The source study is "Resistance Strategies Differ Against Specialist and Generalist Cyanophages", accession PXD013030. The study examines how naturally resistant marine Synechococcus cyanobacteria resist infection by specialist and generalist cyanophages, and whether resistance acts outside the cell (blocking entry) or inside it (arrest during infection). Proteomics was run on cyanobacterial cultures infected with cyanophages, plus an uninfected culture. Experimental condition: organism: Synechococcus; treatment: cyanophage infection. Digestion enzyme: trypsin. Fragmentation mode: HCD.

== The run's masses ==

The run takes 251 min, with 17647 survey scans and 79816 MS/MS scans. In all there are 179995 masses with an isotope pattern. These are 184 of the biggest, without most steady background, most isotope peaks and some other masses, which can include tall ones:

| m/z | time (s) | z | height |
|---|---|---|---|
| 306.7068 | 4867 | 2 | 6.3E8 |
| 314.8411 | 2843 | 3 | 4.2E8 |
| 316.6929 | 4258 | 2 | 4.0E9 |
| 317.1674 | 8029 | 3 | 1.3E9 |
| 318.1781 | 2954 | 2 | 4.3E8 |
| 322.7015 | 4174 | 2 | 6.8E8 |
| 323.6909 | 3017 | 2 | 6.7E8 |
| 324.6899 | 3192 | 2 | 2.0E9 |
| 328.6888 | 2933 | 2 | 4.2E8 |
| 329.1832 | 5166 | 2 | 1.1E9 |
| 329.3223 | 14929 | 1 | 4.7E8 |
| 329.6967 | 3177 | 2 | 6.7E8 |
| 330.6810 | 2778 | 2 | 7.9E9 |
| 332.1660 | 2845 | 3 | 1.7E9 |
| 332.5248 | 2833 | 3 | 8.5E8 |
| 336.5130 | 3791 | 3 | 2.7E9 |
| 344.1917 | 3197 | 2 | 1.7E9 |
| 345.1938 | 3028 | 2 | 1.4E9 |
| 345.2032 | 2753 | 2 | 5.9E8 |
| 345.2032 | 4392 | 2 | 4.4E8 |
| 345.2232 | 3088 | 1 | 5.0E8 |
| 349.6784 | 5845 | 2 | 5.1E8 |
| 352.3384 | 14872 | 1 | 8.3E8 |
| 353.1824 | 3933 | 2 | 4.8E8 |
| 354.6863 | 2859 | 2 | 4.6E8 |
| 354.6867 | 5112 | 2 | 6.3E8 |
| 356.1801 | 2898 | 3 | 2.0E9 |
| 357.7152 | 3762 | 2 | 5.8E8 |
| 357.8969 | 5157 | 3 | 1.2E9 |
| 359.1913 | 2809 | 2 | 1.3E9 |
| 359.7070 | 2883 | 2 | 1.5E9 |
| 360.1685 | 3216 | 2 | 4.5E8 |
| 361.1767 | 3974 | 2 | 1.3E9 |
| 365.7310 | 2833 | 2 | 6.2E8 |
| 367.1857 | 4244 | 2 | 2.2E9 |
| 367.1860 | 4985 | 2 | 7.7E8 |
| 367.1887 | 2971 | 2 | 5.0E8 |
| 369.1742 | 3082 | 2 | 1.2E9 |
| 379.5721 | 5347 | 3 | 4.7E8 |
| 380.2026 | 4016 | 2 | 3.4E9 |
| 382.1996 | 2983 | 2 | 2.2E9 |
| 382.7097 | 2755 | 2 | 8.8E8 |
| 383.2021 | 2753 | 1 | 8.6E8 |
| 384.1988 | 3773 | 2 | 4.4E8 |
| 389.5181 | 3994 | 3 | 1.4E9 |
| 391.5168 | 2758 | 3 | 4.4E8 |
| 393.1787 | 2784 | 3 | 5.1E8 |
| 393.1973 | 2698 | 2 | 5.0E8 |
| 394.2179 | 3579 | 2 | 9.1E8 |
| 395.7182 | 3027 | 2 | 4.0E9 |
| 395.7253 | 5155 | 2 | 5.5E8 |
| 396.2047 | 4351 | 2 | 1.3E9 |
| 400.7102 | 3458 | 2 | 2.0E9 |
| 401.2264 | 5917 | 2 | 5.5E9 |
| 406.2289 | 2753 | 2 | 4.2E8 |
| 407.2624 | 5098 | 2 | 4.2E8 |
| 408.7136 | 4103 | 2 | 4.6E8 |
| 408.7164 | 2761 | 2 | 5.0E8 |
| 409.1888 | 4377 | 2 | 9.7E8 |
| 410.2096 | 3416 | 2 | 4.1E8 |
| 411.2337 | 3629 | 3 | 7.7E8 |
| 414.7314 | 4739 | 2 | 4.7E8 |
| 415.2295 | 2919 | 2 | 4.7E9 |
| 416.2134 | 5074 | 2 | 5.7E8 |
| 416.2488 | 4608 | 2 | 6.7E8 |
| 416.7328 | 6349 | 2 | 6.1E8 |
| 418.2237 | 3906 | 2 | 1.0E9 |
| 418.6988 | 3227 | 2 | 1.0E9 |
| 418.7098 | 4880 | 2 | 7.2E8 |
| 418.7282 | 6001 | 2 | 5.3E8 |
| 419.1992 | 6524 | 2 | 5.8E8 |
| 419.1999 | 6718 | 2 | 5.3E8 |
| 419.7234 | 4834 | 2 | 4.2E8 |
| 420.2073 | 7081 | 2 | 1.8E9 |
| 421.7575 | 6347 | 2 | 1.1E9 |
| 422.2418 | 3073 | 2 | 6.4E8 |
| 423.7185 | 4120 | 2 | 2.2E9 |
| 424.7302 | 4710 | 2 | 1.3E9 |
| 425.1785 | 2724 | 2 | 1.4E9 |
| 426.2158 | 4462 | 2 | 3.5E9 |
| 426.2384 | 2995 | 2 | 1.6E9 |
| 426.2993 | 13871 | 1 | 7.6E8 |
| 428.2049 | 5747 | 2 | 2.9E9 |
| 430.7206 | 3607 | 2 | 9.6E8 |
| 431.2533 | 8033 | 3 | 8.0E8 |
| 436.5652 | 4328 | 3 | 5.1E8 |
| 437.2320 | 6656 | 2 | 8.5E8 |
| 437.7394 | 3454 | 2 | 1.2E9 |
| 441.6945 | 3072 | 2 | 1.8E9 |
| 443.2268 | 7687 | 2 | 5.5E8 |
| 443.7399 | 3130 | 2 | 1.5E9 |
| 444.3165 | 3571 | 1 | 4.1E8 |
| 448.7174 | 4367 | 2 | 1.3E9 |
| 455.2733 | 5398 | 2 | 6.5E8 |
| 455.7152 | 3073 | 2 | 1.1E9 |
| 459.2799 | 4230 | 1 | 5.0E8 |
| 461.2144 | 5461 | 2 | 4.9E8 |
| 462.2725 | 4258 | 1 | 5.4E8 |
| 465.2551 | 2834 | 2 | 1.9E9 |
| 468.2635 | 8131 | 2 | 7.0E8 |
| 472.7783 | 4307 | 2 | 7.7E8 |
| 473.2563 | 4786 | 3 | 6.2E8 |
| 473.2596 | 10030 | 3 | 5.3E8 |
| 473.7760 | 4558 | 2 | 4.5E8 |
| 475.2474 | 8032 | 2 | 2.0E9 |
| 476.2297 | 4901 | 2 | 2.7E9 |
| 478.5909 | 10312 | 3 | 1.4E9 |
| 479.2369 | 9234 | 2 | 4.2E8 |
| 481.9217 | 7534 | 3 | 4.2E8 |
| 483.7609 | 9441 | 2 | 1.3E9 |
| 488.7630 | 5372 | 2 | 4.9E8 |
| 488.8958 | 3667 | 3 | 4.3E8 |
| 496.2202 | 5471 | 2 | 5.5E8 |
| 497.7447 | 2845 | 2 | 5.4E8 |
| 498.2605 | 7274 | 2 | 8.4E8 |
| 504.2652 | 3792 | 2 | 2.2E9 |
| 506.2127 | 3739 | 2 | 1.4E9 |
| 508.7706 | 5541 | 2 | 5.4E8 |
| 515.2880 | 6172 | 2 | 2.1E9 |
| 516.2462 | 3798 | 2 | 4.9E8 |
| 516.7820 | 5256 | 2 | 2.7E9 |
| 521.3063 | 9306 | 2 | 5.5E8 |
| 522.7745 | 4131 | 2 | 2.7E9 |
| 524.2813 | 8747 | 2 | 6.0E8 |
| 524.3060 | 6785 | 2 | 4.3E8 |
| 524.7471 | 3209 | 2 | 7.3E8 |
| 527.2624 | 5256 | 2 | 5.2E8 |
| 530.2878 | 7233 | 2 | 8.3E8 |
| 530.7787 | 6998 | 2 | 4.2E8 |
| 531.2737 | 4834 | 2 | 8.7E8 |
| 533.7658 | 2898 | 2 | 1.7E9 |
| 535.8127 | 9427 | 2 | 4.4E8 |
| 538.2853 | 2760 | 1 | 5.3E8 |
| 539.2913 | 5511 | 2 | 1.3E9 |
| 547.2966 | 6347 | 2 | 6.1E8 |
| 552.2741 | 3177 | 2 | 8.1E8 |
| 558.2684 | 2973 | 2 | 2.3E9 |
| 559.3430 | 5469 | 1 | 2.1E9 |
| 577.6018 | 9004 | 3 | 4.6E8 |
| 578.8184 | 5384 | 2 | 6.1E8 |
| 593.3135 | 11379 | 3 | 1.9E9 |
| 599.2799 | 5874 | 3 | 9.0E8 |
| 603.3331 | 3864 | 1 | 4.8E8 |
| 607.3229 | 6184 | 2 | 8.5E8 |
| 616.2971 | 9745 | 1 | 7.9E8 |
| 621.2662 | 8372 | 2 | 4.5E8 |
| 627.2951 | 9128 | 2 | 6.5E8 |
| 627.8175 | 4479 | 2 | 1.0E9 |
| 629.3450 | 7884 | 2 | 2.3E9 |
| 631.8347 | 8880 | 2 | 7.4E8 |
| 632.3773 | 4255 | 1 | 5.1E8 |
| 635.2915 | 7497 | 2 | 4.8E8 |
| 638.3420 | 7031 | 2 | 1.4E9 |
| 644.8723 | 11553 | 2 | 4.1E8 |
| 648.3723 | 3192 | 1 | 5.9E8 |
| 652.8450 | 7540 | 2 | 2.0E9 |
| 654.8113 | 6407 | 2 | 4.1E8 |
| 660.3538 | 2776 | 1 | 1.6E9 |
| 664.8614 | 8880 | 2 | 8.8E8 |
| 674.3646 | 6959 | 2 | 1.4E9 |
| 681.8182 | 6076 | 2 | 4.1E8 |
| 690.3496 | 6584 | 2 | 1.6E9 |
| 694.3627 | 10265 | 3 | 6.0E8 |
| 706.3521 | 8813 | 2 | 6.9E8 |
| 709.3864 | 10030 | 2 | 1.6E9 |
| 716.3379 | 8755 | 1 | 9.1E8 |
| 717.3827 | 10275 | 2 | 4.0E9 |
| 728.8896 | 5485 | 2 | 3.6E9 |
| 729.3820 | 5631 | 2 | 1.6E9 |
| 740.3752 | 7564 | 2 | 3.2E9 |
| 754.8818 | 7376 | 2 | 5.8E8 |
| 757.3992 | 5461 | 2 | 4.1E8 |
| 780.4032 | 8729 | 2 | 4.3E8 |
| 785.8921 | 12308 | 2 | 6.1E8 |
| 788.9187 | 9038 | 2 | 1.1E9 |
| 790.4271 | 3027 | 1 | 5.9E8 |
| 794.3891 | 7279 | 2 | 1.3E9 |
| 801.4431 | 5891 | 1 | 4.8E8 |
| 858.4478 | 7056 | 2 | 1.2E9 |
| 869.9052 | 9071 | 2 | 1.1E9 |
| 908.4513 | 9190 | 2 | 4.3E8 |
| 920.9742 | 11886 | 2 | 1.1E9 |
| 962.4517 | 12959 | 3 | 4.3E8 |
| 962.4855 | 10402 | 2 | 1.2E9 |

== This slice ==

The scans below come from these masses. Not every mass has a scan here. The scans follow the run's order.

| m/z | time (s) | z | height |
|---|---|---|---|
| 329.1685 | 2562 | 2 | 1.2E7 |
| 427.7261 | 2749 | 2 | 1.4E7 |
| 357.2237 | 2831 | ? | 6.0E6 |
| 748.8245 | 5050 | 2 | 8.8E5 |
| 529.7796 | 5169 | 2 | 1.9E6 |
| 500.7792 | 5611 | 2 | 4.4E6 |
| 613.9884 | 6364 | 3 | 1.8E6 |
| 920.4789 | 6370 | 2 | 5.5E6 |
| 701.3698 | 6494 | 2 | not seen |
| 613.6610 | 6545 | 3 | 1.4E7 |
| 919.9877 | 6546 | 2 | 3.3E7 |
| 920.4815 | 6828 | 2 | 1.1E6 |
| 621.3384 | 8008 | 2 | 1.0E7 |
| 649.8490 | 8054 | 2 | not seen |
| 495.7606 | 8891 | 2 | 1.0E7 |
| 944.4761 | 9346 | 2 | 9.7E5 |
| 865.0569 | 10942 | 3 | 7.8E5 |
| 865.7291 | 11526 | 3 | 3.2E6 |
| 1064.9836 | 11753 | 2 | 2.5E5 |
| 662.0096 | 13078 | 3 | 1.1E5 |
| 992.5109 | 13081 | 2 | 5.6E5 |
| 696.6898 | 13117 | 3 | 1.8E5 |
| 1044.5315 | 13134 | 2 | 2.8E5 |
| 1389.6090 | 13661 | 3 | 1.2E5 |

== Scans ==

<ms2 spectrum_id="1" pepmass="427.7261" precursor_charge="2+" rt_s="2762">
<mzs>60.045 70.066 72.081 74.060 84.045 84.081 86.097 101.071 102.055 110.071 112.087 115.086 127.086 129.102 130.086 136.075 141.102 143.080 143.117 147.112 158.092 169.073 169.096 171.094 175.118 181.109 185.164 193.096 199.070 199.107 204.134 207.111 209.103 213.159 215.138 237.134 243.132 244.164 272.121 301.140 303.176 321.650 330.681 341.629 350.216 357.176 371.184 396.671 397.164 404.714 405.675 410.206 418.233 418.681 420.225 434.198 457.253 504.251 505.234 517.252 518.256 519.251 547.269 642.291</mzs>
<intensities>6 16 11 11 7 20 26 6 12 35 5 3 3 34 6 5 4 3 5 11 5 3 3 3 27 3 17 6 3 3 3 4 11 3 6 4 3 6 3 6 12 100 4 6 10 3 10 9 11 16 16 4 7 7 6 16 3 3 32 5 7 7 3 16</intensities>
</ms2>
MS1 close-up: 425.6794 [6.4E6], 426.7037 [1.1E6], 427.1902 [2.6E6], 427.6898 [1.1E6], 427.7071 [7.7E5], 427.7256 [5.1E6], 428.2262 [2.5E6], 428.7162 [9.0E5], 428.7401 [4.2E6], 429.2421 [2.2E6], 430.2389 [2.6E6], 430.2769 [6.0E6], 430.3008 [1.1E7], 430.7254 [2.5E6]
Potential peptides:
1. LVHAGSDR (98%)
Matched peaks: 60.045 = Imm-S | 72.081 = Imm-V | 86.097 = Imm-L/I | 110.071 = Imm-H | 112.087 = Imm-R-NH3 | 158.092 = y1-NH3 | 175.118 = y1 | 181.109 = internal HA-CO | 185.164 = a2 | 209.103 = internal HA | 213.159 = b2 | 237.134 = internal VH | 321.650 = y6++ | 350.216 = b3 | 371.184 = y7++ | 434.198 = y4 | 505.234 = y5 | 642.291 = y6

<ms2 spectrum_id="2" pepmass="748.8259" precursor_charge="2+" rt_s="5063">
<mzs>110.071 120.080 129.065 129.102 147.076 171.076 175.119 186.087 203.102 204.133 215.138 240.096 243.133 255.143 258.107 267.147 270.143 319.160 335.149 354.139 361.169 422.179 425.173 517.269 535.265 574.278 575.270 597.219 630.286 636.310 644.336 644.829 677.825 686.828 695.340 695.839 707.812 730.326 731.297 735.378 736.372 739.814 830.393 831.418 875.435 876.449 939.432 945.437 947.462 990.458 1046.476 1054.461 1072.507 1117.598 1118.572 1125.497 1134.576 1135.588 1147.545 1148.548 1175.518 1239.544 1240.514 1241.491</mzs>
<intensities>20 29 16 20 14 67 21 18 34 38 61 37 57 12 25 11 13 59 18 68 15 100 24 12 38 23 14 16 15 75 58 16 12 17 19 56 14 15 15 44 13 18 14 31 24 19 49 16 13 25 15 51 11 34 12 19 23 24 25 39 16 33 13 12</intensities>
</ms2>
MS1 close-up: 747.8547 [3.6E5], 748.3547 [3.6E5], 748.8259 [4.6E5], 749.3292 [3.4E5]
Potential peptides:
1. EQNADGM[Oxidation]VTISC[Carbamidomethyl]R (99%)
Matched peaks: 175.119 = y1 | 240.096 = b2-H2O | 258.107 = b2 | 335.149 = y2 | 354.139 = b3-H2O | 422.179 = y3 | 425.173 = b4-H2O | 535.265 = y4 | 597.219 = b6-H2O | 636.310 = y5 | 735.378 = y6 | 739.814 = precursor-H2O++ | 875.435 = y8-CH4SO | 939.432 = y8 | 990.458 = y9-CH4SO | 1054.461 = y9 | 1125.497 = y10 | 1239.544 = y11

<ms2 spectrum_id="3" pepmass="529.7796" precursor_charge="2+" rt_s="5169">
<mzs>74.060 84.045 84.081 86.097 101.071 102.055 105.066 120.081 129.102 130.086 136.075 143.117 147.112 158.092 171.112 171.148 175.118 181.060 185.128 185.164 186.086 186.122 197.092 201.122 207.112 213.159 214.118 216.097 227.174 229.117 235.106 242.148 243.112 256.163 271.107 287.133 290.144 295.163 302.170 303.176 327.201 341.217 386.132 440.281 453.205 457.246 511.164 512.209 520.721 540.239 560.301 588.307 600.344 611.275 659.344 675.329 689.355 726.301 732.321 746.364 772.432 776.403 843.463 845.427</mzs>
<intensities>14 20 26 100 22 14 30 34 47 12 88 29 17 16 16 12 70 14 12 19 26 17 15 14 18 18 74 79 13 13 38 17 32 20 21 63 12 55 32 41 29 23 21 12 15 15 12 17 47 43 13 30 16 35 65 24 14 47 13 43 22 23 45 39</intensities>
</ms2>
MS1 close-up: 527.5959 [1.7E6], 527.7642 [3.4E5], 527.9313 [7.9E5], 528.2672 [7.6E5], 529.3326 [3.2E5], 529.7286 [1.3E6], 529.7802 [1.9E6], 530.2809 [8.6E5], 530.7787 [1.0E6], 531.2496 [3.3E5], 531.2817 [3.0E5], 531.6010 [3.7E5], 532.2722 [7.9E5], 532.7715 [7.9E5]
Potential peptides:
1. SQAIAGIDQR (85%)
2. something else (15%)
Matched peaks: 84.045 = Imm-Q-NH3 | 86.097 = Imm-L/I | 101.071 = Imm-Q | 158.092 = y1-NH3 | 175.118 = y1 | 216.097 = b2 | 242.148 = internal IAG | 256.163 = internal AIA | 287.133 = b3 | 303.176 = y2 | 588.307 = y5 | 659.344 = y6 | 772.432 = y7 | 843.463 = y8

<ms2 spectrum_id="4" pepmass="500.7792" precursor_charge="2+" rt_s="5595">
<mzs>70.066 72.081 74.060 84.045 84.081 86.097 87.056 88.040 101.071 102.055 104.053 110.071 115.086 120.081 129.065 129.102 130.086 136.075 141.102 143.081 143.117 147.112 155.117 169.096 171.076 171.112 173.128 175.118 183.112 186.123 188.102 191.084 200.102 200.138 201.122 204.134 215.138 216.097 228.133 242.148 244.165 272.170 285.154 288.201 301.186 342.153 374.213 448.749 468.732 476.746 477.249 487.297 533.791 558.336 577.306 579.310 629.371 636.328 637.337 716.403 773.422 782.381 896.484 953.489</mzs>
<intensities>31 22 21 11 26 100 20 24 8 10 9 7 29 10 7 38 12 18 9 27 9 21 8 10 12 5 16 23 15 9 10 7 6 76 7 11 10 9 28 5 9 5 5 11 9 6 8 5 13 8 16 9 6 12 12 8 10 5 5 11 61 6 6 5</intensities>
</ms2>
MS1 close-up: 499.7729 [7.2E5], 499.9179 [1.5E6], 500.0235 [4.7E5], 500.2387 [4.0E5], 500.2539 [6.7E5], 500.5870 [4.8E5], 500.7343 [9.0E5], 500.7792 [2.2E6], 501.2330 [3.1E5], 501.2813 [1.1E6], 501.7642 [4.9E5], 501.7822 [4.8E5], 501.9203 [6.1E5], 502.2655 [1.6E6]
Potential peptides:
1. NLGSAALAQR (99%)
Matched peaks: 84.045 = Imm-Q-NH3 | 86.097 = Imm-L/I | 87.056 = a1 | 101.071 = Imm-Q | 175.118 = y1 | 200.138 = a2 | 216.097 = internal GSA | 228.133 = b2 | 285.154 = b3 | 374.213 = y3 | 487.297 = y4 | 558.336 = y5 | 629.371 = y6 | 716.403 = y7 | 773.422 = y8

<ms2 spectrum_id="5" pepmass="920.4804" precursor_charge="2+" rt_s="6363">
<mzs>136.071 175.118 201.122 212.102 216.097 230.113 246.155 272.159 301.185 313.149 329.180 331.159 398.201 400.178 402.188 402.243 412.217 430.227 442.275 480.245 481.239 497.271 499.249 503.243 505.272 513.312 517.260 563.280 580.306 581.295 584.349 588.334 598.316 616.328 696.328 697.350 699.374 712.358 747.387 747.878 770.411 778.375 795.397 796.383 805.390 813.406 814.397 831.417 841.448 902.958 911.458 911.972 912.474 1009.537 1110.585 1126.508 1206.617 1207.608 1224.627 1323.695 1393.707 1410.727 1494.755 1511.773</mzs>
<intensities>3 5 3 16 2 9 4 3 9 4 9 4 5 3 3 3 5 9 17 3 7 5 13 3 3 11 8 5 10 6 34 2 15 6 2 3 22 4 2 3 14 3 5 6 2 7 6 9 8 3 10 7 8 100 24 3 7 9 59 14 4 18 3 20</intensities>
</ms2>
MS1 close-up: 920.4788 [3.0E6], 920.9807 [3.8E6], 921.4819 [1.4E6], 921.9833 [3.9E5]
Potential peptides:
1. GTAVTSVNTPAAAN[Deamidated]AAPVAR (99%)
Matched peaks: 175.118 = y1 | 201.122 = internal VT | 212.102 = b3-H2O | 216.097 = internal NT | 230.113 = b3 | 246.155 = y2 | 272.159 = internal TAV | 301.185 = a4 | 313.149 = internal NTP | 329.180 = b4 | 412.217 = b5-H2O | 430.227 = b5 | 442.275 = y4 | 499.249 = b6-H2O | 505.272 = y11++ | 513.312 = y5 | 517.260 = b6 | 584.349 = y6 | 588.334 = a7 | 598.316 = b7-H2O | 616.328 = b7 | 697.350 = y15-NH3++ | 699.374 = y7 | 712.358 = b8-H2O | 747.387 = y16-H2O++ | 747.878 = y16-NH3++ | 770.411 = y8 | 813.406 = b9-H2O | 814.397 = b9-NH3 | 831.417 = b9 | 841.448 = y9 | 911.972 = precursor-NH3++ | 912.474 = precursor-NH3++ isotope | 1009.537 = y11 | 1110.585 = y12 | 1206.617 = y13-H2O | 1207.608 = y13-NH3 | 1224.627 = y13 | 1323.695 = y14 | 1393.707 = y15-NH3 | 1410.727 = y15 | 1494.755 = y16-NH3 | 1511.773 = y16

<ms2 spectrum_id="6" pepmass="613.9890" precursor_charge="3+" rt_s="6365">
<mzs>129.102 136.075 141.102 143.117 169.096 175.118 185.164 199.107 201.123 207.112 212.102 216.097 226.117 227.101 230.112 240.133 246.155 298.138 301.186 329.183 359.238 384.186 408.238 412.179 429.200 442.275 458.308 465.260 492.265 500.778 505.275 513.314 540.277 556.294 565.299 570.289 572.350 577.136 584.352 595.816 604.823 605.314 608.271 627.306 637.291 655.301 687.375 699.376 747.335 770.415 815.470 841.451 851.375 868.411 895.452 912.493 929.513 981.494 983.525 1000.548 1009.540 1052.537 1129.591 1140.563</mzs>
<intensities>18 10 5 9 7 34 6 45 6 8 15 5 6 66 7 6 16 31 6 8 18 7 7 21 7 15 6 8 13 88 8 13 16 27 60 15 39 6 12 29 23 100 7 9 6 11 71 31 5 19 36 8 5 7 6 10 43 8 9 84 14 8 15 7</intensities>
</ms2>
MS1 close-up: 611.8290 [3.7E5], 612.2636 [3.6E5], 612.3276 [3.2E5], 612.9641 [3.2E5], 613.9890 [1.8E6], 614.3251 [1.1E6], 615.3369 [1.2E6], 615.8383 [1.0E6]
Same neutral mass as scan 5, at another charge and at about the same time. The peaks in common include scan 5's y4, y5, y6, y7, y8, y9, y11 and y11++.
Potential peptides:
1. GTAVTSVNTPAAAN[Deamidated]AAPVAR (99%)
Matched peaks: 175.118 = y1 | 212.102 = b3-H2O | 230.112 = b3 | 246.155 = y2 | 301.186 = a4 | 329.183 = b4 | 442.275 = y4 | 505.275 = y11++ | 513.314 = y5 | 584.352 = y6 | 699.376 = y7 | 770.415 = y8 | 841.451 = y9 | 895.452 = y10-NH3 | 912.493 = y10 | 981.494 = b11-H2O | 1009.540 = y11 | 1052.537 = b12-H2O

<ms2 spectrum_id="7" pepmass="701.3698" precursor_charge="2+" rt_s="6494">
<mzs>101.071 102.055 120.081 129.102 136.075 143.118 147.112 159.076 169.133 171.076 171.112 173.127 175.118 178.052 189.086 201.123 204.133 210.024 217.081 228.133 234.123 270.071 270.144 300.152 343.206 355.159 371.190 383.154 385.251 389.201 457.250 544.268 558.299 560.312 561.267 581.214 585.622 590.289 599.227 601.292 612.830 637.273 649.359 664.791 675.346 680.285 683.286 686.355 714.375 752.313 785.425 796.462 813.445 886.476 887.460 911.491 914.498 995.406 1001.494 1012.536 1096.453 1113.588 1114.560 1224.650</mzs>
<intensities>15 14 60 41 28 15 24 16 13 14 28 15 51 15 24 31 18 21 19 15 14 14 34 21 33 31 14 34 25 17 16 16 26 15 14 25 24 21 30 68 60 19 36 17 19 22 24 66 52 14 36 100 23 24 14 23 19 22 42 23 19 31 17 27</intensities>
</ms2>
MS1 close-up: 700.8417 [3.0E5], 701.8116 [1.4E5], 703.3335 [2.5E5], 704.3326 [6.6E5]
Potential peptides:
1. LGESTTVLGPN[Deamidated]GAGK (80%)
2. something else (20%)
Matched peaks: 102.055 = Imm-E | 129.102 = y1-H2O | 143.118 = a2 | 147.112 = y1 | 171.112 = b2 | 204.133 = y2 | 300.152 = b3 | 544.268 = y6 | 601.292 = y7 | 714.375 = y8 | 813.445 = y9 | 914.498 = y10

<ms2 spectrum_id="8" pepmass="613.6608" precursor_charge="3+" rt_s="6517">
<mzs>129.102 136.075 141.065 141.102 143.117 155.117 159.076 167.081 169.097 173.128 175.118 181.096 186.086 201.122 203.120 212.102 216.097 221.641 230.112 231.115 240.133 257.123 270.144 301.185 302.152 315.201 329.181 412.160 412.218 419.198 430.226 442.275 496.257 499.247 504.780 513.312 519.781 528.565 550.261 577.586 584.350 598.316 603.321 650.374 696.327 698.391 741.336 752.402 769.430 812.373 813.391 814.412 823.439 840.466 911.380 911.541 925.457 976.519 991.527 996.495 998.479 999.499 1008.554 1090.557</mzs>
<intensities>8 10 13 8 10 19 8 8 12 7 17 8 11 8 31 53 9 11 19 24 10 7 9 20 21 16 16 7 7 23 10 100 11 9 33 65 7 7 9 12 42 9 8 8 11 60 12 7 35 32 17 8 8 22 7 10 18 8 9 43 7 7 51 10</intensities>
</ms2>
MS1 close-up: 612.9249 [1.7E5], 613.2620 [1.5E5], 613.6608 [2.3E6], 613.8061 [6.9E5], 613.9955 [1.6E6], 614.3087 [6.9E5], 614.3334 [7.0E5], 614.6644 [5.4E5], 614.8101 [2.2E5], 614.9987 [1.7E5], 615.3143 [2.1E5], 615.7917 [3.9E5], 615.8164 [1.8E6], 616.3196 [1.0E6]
Relative to scan 6, the neutral mass is about 0.98 Da lighter. The peaks in common include that scan's b3, b4, y1, y4, y5 and y6. Shifted by that mass, divided by the ion's charge: scan 6's y7 to 698.391, y8 to 769.430, y9 to 840.466, y11 to 1008.554, y11++ to 504.780.
Potential peptides:
1. GTAVTSVNTPAAANAAPVAR (99%)
Matched peaks: 141.065 = b2-H2O | 141.102 = internal PA-CO | 159.076 = b2 | 169.097 = internal PA | 173.128 = internal VT-CO | 175.118 = y1 | 186.086 = internal AN | 201.122 = internal VT | 212.102 = b3-H2O | 216.097 = internal NT | 221.641 = y4++ | 230.112 = b3 | 240.133 = internal PAA | 257.123 = internal AAN | 270.144 = internal TPA | 301.185 = a4 | 329.181 = b4 | 412.218 = b5-H2O | 430.226 = b5 | 442.275 = y4 | 499.247 = b6-H2O | 504.780 = y11++ | 513.312 = y5 | 584.350 = y6 | 598.316 = b7-H2O | 603.321 = y13-H2O++ | 698.391 = y7 | 752.402 = y8-NH3 | 769.430 = y8 | 823.439 = y9-NH3 | 840.466 = y9 | 991.527 = y11-NH3 | 999.499 = b11 | 1008.554 = y11

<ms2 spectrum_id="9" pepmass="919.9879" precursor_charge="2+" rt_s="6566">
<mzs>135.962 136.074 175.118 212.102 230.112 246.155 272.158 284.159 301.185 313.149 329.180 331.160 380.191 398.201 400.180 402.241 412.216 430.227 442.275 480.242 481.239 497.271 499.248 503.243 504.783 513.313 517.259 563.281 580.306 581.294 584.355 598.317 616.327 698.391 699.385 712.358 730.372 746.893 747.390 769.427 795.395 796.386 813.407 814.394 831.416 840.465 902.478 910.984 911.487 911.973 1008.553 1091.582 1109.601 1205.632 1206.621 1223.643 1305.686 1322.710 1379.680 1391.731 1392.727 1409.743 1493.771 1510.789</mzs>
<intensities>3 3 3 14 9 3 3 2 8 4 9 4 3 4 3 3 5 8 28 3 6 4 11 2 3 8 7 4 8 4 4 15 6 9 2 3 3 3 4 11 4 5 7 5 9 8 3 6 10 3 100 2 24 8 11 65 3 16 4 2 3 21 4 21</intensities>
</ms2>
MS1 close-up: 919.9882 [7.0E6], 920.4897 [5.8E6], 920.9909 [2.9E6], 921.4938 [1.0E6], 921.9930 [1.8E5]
The same neutral mass as scan 8, at another charge. Recurring here: that scan's y4, y5, y6, y7, y8, y9, y11 and y11++.
Potential peptides:
1. GTAVTSVNTPAAANAAPVAR (99%)
Matched peaks: 175.118 = y1 | 212.102 = b3-H2O | 230.112 = b3 | 246.155 = y2 | 272.158 = internal TAV | 301.185 = a4 | 313.149 = internal NTP | 329.180 = b4 | 412.216 = b5-H2O | 430.227 = b5 | 442.275 = y4 | 499.248 = b6-H2O | 504.783 = y11++ | 513.313 = y5 | 517.259 = b6 | 584.355 = y6 | 598.317 = b7-H2O | 616.327 = b7 | 698.391 = y7 | 712.358 = b8-H2O | 730.372 = b8 | 746.893 = y16-H2O++ | 747.390 = y16-NH3++ | 769.427 = y8 | 813.407 = b9-H2O | 814.394 = b9-NH3 | 831.416 = b9 | 840.465 = y9 | 910.984 = precursor-H2O++ | 911.487 = precursor-H2O++ isotope | 1008.553 = y11 | 1091.582 = y12-H2O | 1109.601 = y12 | 1205.632 = y13-H2O | 1206.621 = y13-NH3 | 1223.643 = y13 | 1305.686 = y14-NH3 | 1322.710 = y14 | 1379.680 = b16-H2O | 1391.731 = y15-H2O | 1392.727 = y15-NH3 | 1409.743 = y15 | 1493.771 = y16-NH3 | 1510.789 = y16

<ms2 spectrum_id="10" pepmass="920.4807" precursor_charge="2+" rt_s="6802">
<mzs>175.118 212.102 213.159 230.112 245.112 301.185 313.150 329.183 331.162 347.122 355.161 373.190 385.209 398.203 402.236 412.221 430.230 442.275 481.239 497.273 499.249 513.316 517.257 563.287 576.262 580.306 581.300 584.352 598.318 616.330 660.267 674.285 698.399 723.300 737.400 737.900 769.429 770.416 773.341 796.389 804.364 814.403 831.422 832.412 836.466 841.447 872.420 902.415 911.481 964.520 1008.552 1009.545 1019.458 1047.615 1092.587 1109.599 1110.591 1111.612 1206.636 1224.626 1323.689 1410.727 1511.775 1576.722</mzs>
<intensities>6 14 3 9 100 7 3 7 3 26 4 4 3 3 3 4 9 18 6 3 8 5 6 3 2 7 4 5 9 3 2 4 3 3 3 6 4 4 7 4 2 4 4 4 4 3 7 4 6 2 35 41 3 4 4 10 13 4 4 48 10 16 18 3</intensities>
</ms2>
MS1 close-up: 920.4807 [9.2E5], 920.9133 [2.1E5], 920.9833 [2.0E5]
Same precursor as scan 5, but 7 min later. Shared peaks include scan 5's y8, y9, y11, y12, y13, y14, y15 and y16.
Potential peptides:
1. GTAVTSVNTPAAAN[Deamidated]AAPVAR (55%)
2. GTAVTSVN[Deamidated]TPAAANAAPVAR (30%)
3. something else (15%)
Localization is not certain.
Matched peaks for the leading candidate: 175.118 = y1 | 212.102 = b3-H2O | 230.112 = b3 | 301.185 = a4 | 313.150 = internal NTP | 329.183 = b4 | 355.161 = internal N[Deamidated]AAP | 402.236 = a5 | 412.221 = b5-H2O | 430.230 = b5 | 442.275 = y4 | 499.249 = b6-H2O | 513.316 = y5 | 517.257 = b6 | 584.352 = y6 | 598.318 = b7-H2O | 616.330 = b7 | 770.416 = y8 | 814.403 = b9-NH3 | 831.422 = b9 | 841.447 = y9 | 911.481 = precursor-H2O++ | 1009.545 = y11 | 1092.587 = y12-H2O | 1110.591 = y12 | 1206.636 = y13-H2O | 1224.626 = y13 | 1323.689 = y14 | 1410.727 = y15 | 1511.775 = y16

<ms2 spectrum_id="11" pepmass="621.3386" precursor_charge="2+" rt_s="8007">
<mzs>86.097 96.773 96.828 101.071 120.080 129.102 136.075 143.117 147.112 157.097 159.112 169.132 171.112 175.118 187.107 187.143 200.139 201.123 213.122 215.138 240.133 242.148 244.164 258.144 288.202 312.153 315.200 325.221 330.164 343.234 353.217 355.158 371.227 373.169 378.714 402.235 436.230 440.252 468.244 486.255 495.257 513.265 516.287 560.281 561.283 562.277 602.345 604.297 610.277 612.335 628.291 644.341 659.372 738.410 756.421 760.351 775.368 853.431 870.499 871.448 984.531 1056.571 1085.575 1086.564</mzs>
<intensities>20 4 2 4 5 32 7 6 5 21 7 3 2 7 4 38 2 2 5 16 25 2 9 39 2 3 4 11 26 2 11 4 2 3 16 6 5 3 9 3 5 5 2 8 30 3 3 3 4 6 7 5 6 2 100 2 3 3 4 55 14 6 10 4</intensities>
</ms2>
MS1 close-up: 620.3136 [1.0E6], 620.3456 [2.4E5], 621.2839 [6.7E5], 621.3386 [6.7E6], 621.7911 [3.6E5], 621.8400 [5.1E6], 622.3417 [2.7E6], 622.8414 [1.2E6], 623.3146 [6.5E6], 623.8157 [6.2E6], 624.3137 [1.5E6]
Potential peptides:
1. GVTIDPGSLSAPK (99%)
Matched peaks: 86.097 = Imm-L/I | 129.102 = a2 | 147.112 = y1 | 157.097 = b2 | 187.143 = internal TI-CO | 201.123 = internal VT | 215.138 = internal TI | 240.133 = b3-H2O | 244.164 = y2 | 258.144 = b3 | 312.153 = internal TID-H2O | 315.200 = y3 | 330.164 = internal TID | 343.234 = a4 | 353.217 = b4-H2O | 371.227 = b4 | 378.714 = y8++ | 402.235 = y4 | 436.230 = y9++ | 468.244 = b5-H2O | 486.255 = b5 | 513.265 = internal PGSLSA | 602.345 = y6 | 612.335 = precursor-H2O++ | 659.372 = y7 | 738.410 = y8-H2O | 756.421 = y8 | 853.431 = y9-H2O | 871.448 = y9 | 984.531 = y10 | 1085.575 = y11
Further peaks fit a co-eluting peptide: SVGELLQNQVR, 2+, precursor 621.84. Ions: 175.118 = y1 | 187.107 = b2 | 373.169 = b4 | 516.287 = y4 | 644.341 = y5 | 1056.571 = y9

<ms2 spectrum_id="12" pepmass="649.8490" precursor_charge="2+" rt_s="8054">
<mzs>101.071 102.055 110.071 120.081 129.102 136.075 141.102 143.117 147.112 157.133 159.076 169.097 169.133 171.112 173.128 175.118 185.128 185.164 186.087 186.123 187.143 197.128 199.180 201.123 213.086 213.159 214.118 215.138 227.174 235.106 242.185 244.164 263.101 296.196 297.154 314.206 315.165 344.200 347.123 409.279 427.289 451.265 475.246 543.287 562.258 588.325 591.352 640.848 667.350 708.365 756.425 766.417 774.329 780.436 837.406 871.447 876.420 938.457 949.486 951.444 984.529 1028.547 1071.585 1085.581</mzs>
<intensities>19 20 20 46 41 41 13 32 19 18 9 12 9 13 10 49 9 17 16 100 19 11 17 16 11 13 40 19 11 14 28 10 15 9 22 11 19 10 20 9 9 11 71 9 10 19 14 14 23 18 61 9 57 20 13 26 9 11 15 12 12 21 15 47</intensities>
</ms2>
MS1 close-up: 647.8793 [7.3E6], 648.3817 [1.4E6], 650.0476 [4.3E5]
Against scan 11, this peptide measures about 57.02 Da heavier. The peaks in common include that scan's y1, y2, y8, y9, y10 and y11. Moved by the same mass: that scan's b2 to 214.118, b3 to 315.165.
Potential peptides:
1. [Carbamidomethyl]-GVTIDPGSLSAPK (50%)
2. something else (50%)
Matched peaks: 129.102 = y1-H2O | 147.112 = y1 | 186.123 = a2 | 214.118 = b2 | 244.164 = y2 | 296.196 = internal VTI-H2O | 297.154 = b3-H2O | 314.206 = internal VTI | 315.165 = b3 | 640.848 = precursor-H2O++ | 756.425 = y8 | 871.447 = y9 | 984.529 = y10 | 1085.581 = y11

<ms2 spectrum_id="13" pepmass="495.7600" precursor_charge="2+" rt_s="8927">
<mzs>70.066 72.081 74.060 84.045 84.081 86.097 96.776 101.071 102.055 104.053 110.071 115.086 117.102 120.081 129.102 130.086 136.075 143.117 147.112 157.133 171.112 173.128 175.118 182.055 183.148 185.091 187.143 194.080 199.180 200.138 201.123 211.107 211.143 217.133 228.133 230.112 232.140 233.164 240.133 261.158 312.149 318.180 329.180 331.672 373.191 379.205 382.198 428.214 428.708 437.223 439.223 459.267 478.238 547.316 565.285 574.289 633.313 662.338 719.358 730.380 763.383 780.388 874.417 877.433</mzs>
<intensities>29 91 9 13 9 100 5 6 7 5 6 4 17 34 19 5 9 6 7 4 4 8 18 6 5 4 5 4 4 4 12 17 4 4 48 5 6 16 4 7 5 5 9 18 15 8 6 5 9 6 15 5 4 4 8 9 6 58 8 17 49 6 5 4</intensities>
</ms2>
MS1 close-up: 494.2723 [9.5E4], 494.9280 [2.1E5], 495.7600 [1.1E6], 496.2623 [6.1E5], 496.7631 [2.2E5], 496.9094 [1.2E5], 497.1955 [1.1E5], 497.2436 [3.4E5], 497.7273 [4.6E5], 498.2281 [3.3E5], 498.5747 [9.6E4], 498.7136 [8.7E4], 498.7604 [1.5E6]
Potential peptides:
1. VQTPWFGR (99%)
Matched peaks: 70.066 = Imm-P | 72.081 = Imm-V | 74.060 = Imm-T | 84.045 = Imm-Q-NH3 | 101.071 = Imm-Q | 120.081 = Imm-F | 175.118 = y1 | 200.138 = a2 | 211.107 = b2-NH3 | 228.133 = b2 | 230.112 = internal QT | 232.140 = y2 | 329.180 = b3 | 331.672 = y5++ | 373.191 = y6-H2O++ | 379.205 = y3 | 382.198 = y6++ | 437.223 = y7-H2O++ | 565.285 = y4 | 662.338 = y5 | 763.383 = y6 | 874.417 = y7-NH3

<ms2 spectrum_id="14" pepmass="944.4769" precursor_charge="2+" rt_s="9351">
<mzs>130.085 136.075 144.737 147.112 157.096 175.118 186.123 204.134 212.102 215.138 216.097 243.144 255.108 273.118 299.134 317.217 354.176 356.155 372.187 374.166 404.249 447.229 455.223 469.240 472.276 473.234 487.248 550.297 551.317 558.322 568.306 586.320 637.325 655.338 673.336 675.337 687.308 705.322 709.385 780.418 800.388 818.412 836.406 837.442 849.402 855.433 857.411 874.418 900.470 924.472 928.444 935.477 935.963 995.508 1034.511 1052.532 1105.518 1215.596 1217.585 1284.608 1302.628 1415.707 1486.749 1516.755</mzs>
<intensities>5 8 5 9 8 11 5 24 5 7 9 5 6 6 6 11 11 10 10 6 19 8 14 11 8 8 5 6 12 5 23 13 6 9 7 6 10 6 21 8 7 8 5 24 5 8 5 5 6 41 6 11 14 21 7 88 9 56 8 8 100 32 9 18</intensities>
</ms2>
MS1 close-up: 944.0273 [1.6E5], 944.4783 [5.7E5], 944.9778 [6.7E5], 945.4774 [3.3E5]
Potential peptides:
1. VGSQTLSYGASGAGTFSLGK (99%)
Matched peaks: 130.085 = y1-NH3 | 136.075 = Imm-Y | 147.112 = y1 | 157.096 = b2 | 186.123 = y2-H2O | 204.134 = y2 | 215.138 = internal TL | 216.097 = internal SQ | 255.108 = internal GSQ-H2O | 273.118 = internal GSQ | 317.217 = y3 | 354.176 = b4-H2O | 372.187 = b4 | 374.166 = internal GSQT | 404.249 = y4 | 455.223 = b5-H2O | 473.234 = b5 | 551.317 = y5 | 558.322 = a6 | 568.306 = b6-H2O | 586.320 = b6 | 655.338 = b7-H2O | 709.385 = y7 | 780.418 = y8 | 836.406 = b8 | 837.442 = y9 | 924.472 = y10 | 935.963 = precursor-NH3++ | 995.508 = y11 | 1052.532 = y12 | 1215.596 = y13 | 1284.608 = y14-H2O | 1302.628 = y14 | 1415.707 = y15 | 1516.755 = y16

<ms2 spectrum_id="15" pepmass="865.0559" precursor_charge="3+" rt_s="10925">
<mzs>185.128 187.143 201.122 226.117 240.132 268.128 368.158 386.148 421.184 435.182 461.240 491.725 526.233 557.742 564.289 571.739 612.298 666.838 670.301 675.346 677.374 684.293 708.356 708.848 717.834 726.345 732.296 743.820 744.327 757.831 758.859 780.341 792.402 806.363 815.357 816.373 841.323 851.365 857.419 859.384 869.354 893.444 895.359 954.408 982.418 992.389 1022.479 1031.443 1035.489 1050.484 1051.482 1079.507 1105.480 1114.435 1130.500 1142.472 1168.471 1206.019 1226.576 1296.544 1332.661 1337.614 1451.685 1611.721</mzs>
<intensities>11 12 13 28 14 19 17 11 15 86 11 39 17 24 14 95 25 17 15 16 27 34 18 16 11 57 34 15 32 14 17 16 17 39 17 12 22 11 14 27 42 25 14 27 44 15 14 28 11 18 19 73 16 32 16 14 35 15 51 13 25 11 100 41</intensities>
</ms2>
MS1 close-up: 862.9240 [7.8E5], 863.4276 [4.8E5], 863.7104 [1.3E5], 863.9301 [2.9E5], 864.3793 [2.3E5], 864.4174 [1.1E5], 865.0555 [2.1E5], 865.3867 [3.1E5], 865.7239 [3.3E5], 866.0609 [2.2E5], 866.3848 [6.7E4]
Potential peptides:
1. M[Oxidation]PD[Dehydrated]YINHIC[Carbamidomethyl]PQFGETDINFQR (80%)
2. something else (20%)
Matched peaks: 226.117 = internal PQ | 386.148 = internal C[Carbamidomethyl]PQ | 435.182 = b7++ | 491.725 = b8++ | 564.289 = y4 | 571.739 = b9++ | 677.374 = y5 | 684.293 = b11++ | 717.834 = y12-NH3++ | 726.345 = y12++ | 732.296 = b6 | 757.831 = b12++ | 792.402 = y6 | 806.363 = y13++ | 859.384 = precursor-NH3+++ | 869.354 = b7 | 893.444 = y7 | 1022.479 = y8 | 1079.507 = y9 | 1142.472 = b9 | 1226.576 = y10 | 1337.614 = y11-NH3 | 1451.685 = y12 | 1611.721 = y13

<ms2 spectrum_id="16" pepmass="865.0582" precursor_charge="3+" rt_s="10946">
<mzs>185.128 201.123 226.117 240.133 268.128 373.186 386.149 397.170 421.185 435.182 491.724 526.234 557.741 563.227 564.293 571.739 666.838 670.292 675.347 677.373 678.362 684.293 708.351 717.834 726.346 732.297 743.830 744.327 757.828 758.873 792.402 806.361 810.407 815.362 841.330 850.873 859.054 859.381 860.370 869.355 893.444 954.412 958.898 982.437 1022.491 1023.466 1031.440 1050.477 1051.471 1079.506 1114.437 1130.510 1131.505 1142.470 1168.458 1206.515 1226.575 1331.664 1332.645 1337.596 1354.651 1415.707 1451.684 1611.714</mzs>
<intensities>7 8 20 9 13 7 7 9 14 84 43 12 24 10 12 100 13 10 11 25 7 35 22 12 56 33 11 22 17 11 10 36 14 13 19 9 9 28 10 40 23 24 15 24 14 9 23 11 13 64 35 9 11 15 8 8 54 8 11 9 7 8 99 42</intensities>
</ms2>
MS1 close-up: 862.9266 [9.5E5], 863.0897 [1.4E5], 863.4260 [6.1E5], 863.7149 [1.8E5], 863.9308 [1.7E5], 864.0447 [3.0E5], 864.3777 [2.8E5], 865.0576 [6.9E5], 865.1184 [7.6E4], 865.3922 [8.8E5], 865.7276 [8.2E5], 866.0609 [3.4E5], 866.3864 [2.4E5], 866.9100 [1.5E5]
Potential peptides:
1. M[Oxidation]PD[Dehydrated]YINHIC[Carbamidomethyl]PQFGETDINFQR (80%)
2. something else (20%)
Matched peaks: 226.117 = internal PQ | 373.186 = internal PQF | 386.149 = internal C[Carbamidomethyl]PQ | 435.182 = b7++ | 491.724 = b8++ | 563.227 = b9-NH3++ | 571.739 = b9++ | 677.373 = y5 | 684.293 = b11++ | 717.834 = y12-NH3++ | 726.346 = y12++ | 732.297 = b6 | 757.828 = b12++ | 792.402 = y6 | 806.361 = y13++ | 859.054 = precursor-H2O+++ | 859.381 = precursor-NH3+++ | 869.355 = b7 | 893.444 = y7 | 958.898 = b16++ | 982.437 = b8 | 1022.491 = y8 | 1079.506 = y9 | 1142.470 = b9 | 1226.575 = y10 | 1337.596 = y11-NH3 | 1451.684 = y12 | 1611.714 = y13

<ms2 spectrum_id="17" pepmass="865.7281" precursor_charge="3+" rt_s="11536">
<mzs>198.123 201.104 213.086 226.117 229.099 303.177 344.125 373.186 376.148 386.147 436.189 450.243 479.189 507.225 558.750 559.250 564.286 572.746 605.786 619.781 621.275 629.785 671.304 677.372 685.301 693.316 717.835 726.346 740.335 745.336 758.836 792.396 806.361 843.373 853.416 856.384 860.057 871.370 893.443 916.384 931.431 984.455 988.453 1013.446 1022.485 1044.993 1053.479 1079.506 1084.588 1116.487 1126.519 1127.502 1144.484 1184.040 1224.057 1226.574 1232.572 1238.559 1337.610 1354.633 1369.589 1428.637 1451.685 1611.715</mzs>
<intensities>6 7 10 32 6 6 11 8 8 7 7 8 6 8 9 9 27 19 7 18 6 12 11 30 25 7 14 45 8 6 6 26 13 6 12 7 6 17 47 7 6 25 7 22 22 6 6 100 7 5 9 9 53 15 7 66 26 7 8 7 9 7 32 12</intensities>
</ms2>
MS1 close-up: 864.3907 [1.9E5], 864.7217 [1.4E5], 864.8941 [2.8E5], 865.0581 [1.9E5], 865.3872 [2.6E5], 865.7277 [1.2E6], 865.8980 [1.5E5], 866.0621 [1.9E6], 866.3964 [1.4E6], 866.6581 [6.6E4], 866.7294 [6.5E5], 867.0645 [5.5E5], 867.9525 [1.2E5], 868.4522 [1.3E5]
Potential peptides:
1. MPDYINHIC[Carbamidomethyl]PQFGETDINFQR (99%)
Matched peaks: 198.123 = internal PQ-CO | 201.104 = a2 | 213.086 = internal PD | 226.117 = internal PQ | 229.099 = b2 | 303.177 = y2 | 344.125 = b3 | 373.186 = internal PQF | 376.148 = internal PDY | 386.147 = internal C[Carbamidomethyl]PQ | 436.189 = b7++ | 450.243 = y3 | 559.250 = internal PQFGE | 564.286 = y4 | 572.746 = b9++ | 621.275 = b10++ | 677.372 = y5 | 685.301 = b11++ | 717.835 = y12-NH3++ | 726.346 = y12++ | 740.335 = internal PDYINH | 758.836 = b12++ | 792.396 = y6 | 806.361 = y13++ | 843.373 = a7 | 860.057 = precursor-NH3+++ | 871.370 = b7 | 893.443 = y7 | 931.431 = y15++ | 984.455 = b8 | 988.453 = y16++ | 1022.485 = y8 | 1044.993 = y17++ | 1079.506 = y9 | 1116.487 = a9 | 1126.519 = y18++ | 1144.484 = b9 | 1184.040 = y19++ | 1224.057 = y20-NH3++ | 1226.574 = y10 | 1232.572 = y20++ | 1337.610 = y11-NH3 | 1354.633 = y11 | 1369.589 = b11 | 1451.685 = y12 | 1611.715 = y13

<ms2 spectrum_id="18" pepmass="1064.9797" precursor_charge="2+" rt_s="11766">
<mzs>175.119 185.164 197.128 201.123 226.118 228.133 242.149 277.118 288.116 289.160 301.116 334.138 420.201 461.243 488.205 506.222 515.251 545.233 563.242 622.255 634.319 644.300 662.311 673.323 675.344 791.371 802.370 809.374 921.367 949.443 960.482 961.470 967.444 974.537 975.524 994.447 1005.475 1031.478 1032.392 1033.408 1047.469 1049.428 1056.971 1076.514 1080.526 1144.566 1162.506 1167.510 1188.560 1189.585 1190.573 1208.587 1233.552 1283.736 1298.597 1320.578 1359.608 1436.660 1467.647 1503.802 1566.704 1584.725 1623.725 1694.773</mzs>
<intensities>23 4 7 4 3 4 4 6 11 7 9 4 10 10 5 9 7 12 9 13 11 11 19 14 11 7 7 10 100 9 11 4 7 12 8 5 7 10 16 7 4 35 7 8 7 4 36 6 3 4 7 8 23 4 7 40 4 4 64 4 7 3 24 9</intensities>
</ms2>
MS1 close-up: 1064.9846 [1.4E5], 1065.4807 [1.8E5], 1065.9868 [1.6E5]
Potential peptides:
1. TGEFAGVFSAIQPSDSDMGGR (99%)
Matched peaks: 175.119 = y1 | 226.118 = internal QP | 228.133 = internal AGV | 242.149 = internal IQ | 277.118 = internal EF | 288.116 = b3 | 289.160 = y3 | 334.138 = internal GEF | 420.201 = y4 | 488.205 = b5-H2O | 506.222 = b5 | 545.233 = b6-H2O | 563.242 = b6 | 622.255 = y6 | 634.319 = a7 | 644.300 = b7-H2O | 662.311 = b7 | 791.371 = b8-H2O | 809.374 = b8 | 921.367 = y9 | 949.443 = b10-H2O | 967.444 = b10 | 1032.392 = y10-NH3 | 1049.428 = y10 | 1080.526 = b11 | 1162.506 = y11 | 1190.573 = b12-H2O | 1208.587 = b12 | 1233.552 = y12 | 1320.578 = y13 | 1467.647 = y14 | 1566.704 = y15 | 1623.725 = y16 | 1694.773 = y17

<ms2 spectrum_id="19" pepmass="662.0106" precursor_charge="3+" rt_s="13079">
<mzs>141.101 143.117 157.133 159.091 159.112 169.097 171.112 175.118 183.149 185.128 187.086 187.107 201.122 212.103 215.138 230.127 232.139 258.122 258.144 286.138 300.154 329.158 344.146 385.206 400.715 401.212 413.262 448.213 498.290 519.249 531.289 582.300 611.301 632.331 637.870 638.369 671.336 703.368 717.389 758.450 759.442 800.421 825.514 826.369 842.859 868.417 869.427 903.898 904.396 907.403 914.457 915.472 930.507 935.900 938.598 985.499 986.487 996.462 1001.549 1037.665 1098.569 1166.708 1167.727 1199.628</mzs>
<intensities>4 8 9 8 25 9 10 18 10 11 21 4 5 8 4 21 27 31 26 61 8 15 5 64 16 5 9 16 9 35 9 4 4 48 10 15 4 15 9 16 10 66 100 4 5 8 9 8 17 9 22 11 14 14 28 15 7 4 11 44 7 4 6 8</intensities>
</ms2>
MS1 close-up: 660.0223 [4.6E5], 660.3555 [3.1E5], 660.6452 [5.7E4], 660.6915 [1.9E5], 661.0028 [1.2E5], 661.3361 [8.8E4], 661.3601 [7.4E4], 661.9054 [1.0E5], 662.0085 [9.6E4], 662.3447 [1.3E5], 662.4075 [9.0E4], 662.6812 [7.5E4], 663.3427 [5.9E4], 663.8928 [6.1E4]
Potential peptides:
1. AWALDDITLANPALATDGR (99%)
Matched peaks: 159.091 = Imm-W | 175.118 = y1 | 230.127 = a2 | 232.139 = y2 | 258.122 = b2 | 300.154 = internal ALD | 329.158 = b3 | 344.146 = internal LDD | 400.715 = y8++ | 448.213 = y4 | 519.249 = y5 | 632.331 = y6 | 703.368 = y7 | 800.421 = y8 | 868.417 = b8-H2O | 869.427 = b8-H2O isotope | 914.457 = y9 | 985.499 = y10 | 1199.628 = y12

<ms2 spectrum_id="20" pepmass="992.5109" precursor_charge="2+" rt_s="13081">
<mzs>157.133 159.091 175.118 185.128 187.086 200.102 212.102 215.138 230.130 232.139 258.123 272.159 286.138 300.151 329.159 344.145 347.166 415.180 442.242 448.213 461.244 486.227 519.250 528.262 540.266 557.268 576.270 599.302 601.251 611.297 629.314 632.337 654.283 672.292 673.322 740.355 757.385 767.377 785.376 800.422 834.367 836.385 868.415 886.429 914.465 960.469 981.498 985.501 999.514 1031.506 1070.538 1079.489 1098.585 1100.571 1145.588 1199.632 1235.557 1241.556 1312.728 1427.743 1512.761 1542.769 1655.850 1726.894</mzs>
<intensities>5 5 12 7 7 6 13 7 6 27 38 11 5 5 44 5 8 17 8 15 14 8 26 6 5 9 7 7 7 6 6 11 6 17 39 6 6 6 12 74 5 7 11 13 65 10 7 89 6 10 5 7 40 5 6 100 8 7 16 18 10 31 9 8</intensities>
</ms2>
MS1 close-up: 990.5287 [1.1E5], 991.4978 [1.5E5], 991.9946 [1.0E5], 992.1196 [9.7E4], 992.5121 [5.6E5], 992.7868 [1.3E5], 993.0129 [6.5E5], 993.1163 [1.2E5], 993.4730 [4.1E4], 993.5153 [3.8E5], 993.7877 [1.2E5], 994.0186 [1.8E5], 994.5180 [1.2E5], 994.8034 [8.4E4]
Same neutral mass as scan 19, at another charge and at about the same time. Shared peaks include scan 19's y2, y4, y5, y6, y8, y9, y10 and y12.
Potential peptides:
1. AWALDDITLANPALATDGR (99%)
Matched peaks: 157.133 = internal AL-CO | 159.091 = Imm-W | 175.118 = y1 | 185.128 = internal AL | 212.102 = internal NP | 215.138 = internal IT | 230.130 = a2 | 232.139 = y2 | 258.123 = b2 | 300.151 = internal ALD | 329.159 = b3 | 344.145 = internal LDD | 347.166 = y3 | 415.180 = internal ALDD | 442.242 = b4 | 448.213 = y4 | 519.250 = y5 | 557.268 = b5 | 632.337 = y6 | 654.283 = b6-H2O | 672.292 = b6 | 757.385 = a7 | 785.376 = b7 | 800.422 = y8 | 868.415 = b8-H2O | 886.429 = b8 | 914.465 = y9 | 981.498 = b9-H2O | 985.501 = y10 | 999.514 = b9 | 1070.538 = b10 | 1098.585 = y11 | 1199.632 = y12 | 1427.743 = y14 | 1542.769 = y15 | 1655.850 = y16 | 1726.894 = y17

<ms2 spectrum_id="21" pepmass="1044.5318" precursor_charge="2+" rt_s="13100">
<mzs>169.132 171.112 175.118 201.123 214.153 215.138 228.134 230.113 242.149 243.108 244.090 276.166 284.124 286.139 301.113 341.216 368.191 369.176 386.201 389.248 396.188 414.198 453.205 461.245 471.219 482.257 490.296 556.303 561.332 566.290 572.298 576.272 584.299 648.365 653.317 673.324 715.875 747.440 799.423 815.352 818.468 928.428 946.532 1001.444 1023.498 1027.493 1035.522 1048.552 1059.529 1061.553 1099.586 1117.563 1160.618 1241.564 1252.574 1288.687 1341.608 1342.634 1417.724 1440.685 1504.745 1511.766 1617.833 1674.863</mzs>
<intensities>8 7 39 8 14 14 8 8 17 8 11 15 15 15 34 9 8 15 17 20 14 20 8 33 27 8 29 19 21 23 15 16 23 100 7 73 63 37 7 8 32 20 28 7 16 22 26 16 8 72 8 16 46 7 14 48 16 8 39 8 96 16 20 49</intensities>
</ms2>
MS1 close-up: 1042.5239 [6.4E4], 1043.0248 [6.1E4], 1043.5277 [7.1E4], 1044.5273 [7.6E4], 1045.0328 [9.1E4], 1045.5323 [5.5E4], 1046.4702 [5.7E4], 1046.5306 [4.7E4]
Potential peptides:
1. DGAGLGLSEQVDQAVSATLTR (99%)
Matched peaks: 171.112 = internal GL | 175.118 = y1 | 201.123 = internal LS | 215.138 = internal TL | 228.134 = internal QV | 242.149 = internal AGL | 244.090 = b3 | 276.166 = y2 | 301.113 = b4 | 341.216 = internal GLGL | 386.201 = a5 | 389.248 = y3 | 396.188 = b5-H2O | 414.198 = b5 | 453.205 = b6-H2O | 471.219 = b6 | 490.296 = y4 | 556.303 = a7 | 561.332 = y5 | 566.290 = b7-H2O | 572.298 = y11-NH3++ | 584.299 = b7 | 648.365 = y6 | 653.317 = b8-H2O | 747.440 = y7 | 818.468 = y8 | 928.428 = b10 | 946.532 = y9 | 1027.493 = b11 | 1035.522 = precursor-H2O++ | 1061.553 = y10 | 1160.618 = y11 | 1252.574 = b13-H2O | 1288.687 = y12 | 1341.608 = b14 | 1417.724 = y13 | 1440.685 = b15 | 1504.745 = y14 | 1617.833 = y15 | 1674.863 = y16

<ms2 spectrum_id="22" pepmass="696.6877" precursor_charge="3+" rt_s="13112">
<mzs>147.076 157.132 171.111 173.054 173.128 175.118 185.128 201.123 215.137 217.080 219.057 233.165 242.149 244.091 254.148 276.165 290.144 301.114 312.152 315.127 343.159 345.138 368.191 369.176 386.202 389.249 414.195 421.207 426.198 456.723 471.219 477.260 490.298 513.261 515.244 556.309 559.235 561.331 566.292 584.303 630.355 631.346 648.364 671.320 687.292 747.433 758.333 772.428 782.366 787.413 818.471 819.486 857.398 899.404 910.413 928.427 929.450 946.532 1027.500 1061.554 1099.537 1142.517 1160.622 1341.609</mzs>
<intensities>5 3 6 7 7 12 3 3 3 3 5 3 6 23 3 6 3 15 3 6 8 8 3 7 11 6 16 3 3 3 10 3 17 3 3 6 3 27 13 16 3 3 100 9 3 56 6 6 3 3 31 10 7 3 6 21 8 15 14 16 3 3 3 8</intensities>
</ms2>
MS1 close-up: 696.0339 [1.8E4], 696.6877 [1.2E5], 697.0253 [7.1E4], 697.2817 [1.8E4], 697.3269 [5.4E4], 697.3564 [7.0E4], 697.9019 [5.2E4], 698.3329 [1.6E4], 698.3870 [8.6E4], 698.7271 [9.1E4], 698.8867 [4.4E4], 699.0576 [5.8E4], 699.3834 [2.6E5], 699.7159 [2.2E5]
Same neutral mass as scan 21, at another charge and at about the same time. Recurring here: that scan's y4, y5, y6, y7, y8, y9, y10 and y11.
Potential peptides:
1. DGAGLGLSEQVDQAVSATLTR (99%)
Matched peaks: 171.111 = internal GL | 173.054 = b2 | 173.128 = internal LS-CO | 175.118 = y1 | 201.123 = internal LS | 215.137 = internal TL | 217.080 = internal SE | 242.149 = internal AGL | 244.091 = b3 | 276.165 = y2 | 301.114 = b4 | 315.127 = internal DQA | 343.159 = internal QVD | 345.138 = internal SEQ | 386.202 = a5 | 389.249 = y3 | 414.195 = b5 | 471.219 = b6 | 490.298 = y4 | 556.309 = a7 | 561.331 = y5 | 566.292 = b7-H2O | 584.303 = b7 | 630.355 = y6-H2O | 631.346 = y6-NH3 | 648.364 = y6 | 747.433 = y7 | 782.366 = b9-H2O | 818.471 = y8 | 910.413 = b10-H2O | 928.427 = b10 | 946.532 = y9 | 1027.500 = b11 | 1061.554 = y10 | 1142.517 = b12 | 1160.622 = y11 | 1341.609 = b14

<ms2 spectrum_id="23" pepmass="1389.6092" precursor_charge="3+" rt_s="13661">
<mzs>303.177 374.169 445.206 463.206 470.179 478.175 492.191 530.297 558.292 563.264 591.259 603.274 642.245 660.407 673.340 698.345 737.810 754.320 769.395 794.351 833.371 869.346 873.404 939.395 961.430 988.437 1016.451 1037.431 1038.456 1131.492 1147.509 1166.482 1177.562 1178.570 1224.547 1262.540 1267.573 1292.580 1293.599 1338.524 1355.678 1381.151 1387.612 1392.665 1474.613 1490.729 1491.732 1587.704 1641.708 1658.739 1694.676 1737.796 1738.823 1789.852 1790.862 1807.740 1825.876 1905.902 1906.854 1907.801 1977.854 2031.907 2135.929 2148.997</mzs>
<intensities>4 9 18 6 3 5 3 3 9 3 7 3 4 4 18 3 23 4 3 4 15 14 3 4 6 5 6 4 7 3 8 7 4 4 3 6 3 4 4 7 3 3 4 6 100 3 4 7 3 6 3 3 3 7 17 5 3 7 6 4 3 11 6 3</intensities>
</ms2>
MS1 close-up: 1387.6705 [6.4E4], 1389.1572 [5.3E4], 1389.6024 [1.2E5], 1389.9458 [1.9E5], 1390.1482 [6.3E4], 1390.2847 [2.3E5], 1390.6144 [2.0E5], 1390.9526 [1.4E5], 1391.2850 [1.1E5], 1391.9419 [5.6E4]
Potential peptides:
1. VC[Carbamidomethyl]SMIYDPAEGDPDSGIVAGTPFEAIPDDWQC[Carbamidomethyl]PIC[Carbamidomethyl]GAR (99%)
Matched peaks: 303.177 = y3 | 374.169 = internal PFE | 445.206 = internal PFEA | 463.206 = y4 | 478.175 = b4 | 492.191 = internal C[Carbamidomethyl]SMI | 558.292 = internal PFEAI | 563.264 = a5 | 591.259 = b5 | 642.245 = internal PDDWQ | 673.340 = y6 | 737.810 = y12++ | 754.320 = b6 | 794.351 = y13++ | 833.371 = y7 | 869.346 = b7 | 961.430 = y8 | 1016.451 = y17++ | 1037.431 = b9 | 1147.509 = y9 | 1166.482 = b10 | 1262.540 = y10 | 1338.524 = b12 | 1474.613 = y12 | 1587.704 = y13 | 1641.708 = y14-NH3 | 1658.739 = y14 | 1694.676 = b16 | 1807.740 = b17 | 1977.854 = b19 | 2031.907 = y17 | 2135.929 = b21

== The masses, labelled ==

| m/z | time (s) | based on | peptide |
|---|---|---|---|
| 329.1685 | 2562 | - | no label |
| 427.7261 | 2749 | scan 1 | LVHAGSDR |
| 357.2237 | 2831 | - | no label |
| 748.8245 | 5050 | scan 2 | EQNADGM[Oxidation]VTISC[Carbamidomethyl]R |
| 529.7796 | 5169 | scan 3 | SQAIAGIDQR |
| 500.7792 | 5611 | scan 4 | NLGSAALAQR |
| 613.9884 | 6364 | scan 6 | GTAVTSVNTPAAAN[Deamidated]AAPVAR |
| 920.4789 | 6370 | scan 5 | GTAVTSVNTPAAAN[Deamidated]AAPVAR |
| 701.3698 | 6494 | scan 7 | LGESTTVLGPN[Deamidated]GAGK (uncertain) |
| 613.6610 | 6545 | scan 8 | GTAVTSVNTPAAANAAPVAR |
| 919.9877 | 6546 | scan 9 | GTAVTSVNTPAAANAAPVAR |
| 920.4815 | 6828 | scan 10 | GTAVTSVNTPAAAN[Deamidated]AAPVAR (site uncertain) |
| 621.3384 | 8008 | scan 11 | GVTIDPGSLSAPK |
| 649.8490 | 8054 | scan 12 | [Carbamidomethyl]-GVTIDPGSLSAPK (uncertain) |
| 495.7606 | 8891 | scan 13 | VQTPWFGR |
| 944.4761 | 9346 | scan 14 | VGSQTLSYGASGAGTFSLGK |
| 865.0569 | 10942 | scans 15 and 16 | M[Oxidation]PD[Dehydrated]YINHIC[Carbamidomethyl]PQFGETDINFQR (uncertain) |
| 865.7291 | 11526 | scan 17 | MPDYINHIC[Carbamidomethyl]PQFGETDINFQR |
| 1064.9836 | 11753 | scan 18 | TGEFAGVFSAIQPSDSDMGGR |
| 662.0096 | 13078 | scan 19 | AWALDDITLANPALATDGR |
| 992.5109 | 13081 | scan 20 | AWALDDITLANPALATDGR |
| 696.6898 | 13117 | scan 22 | DGAGLGLSEQVDQAVSATLTR |
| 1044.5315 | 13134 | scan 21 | DGAGLGLSEQVDQAVSATLTR |
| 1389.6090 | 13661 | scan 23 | VC[Carbamidomethyl]SMIYDPAEGDPDSGIVAGTPFEAIPDDWQC[Carbamidomethyl]PIC[Carbamidomethyl]GAR |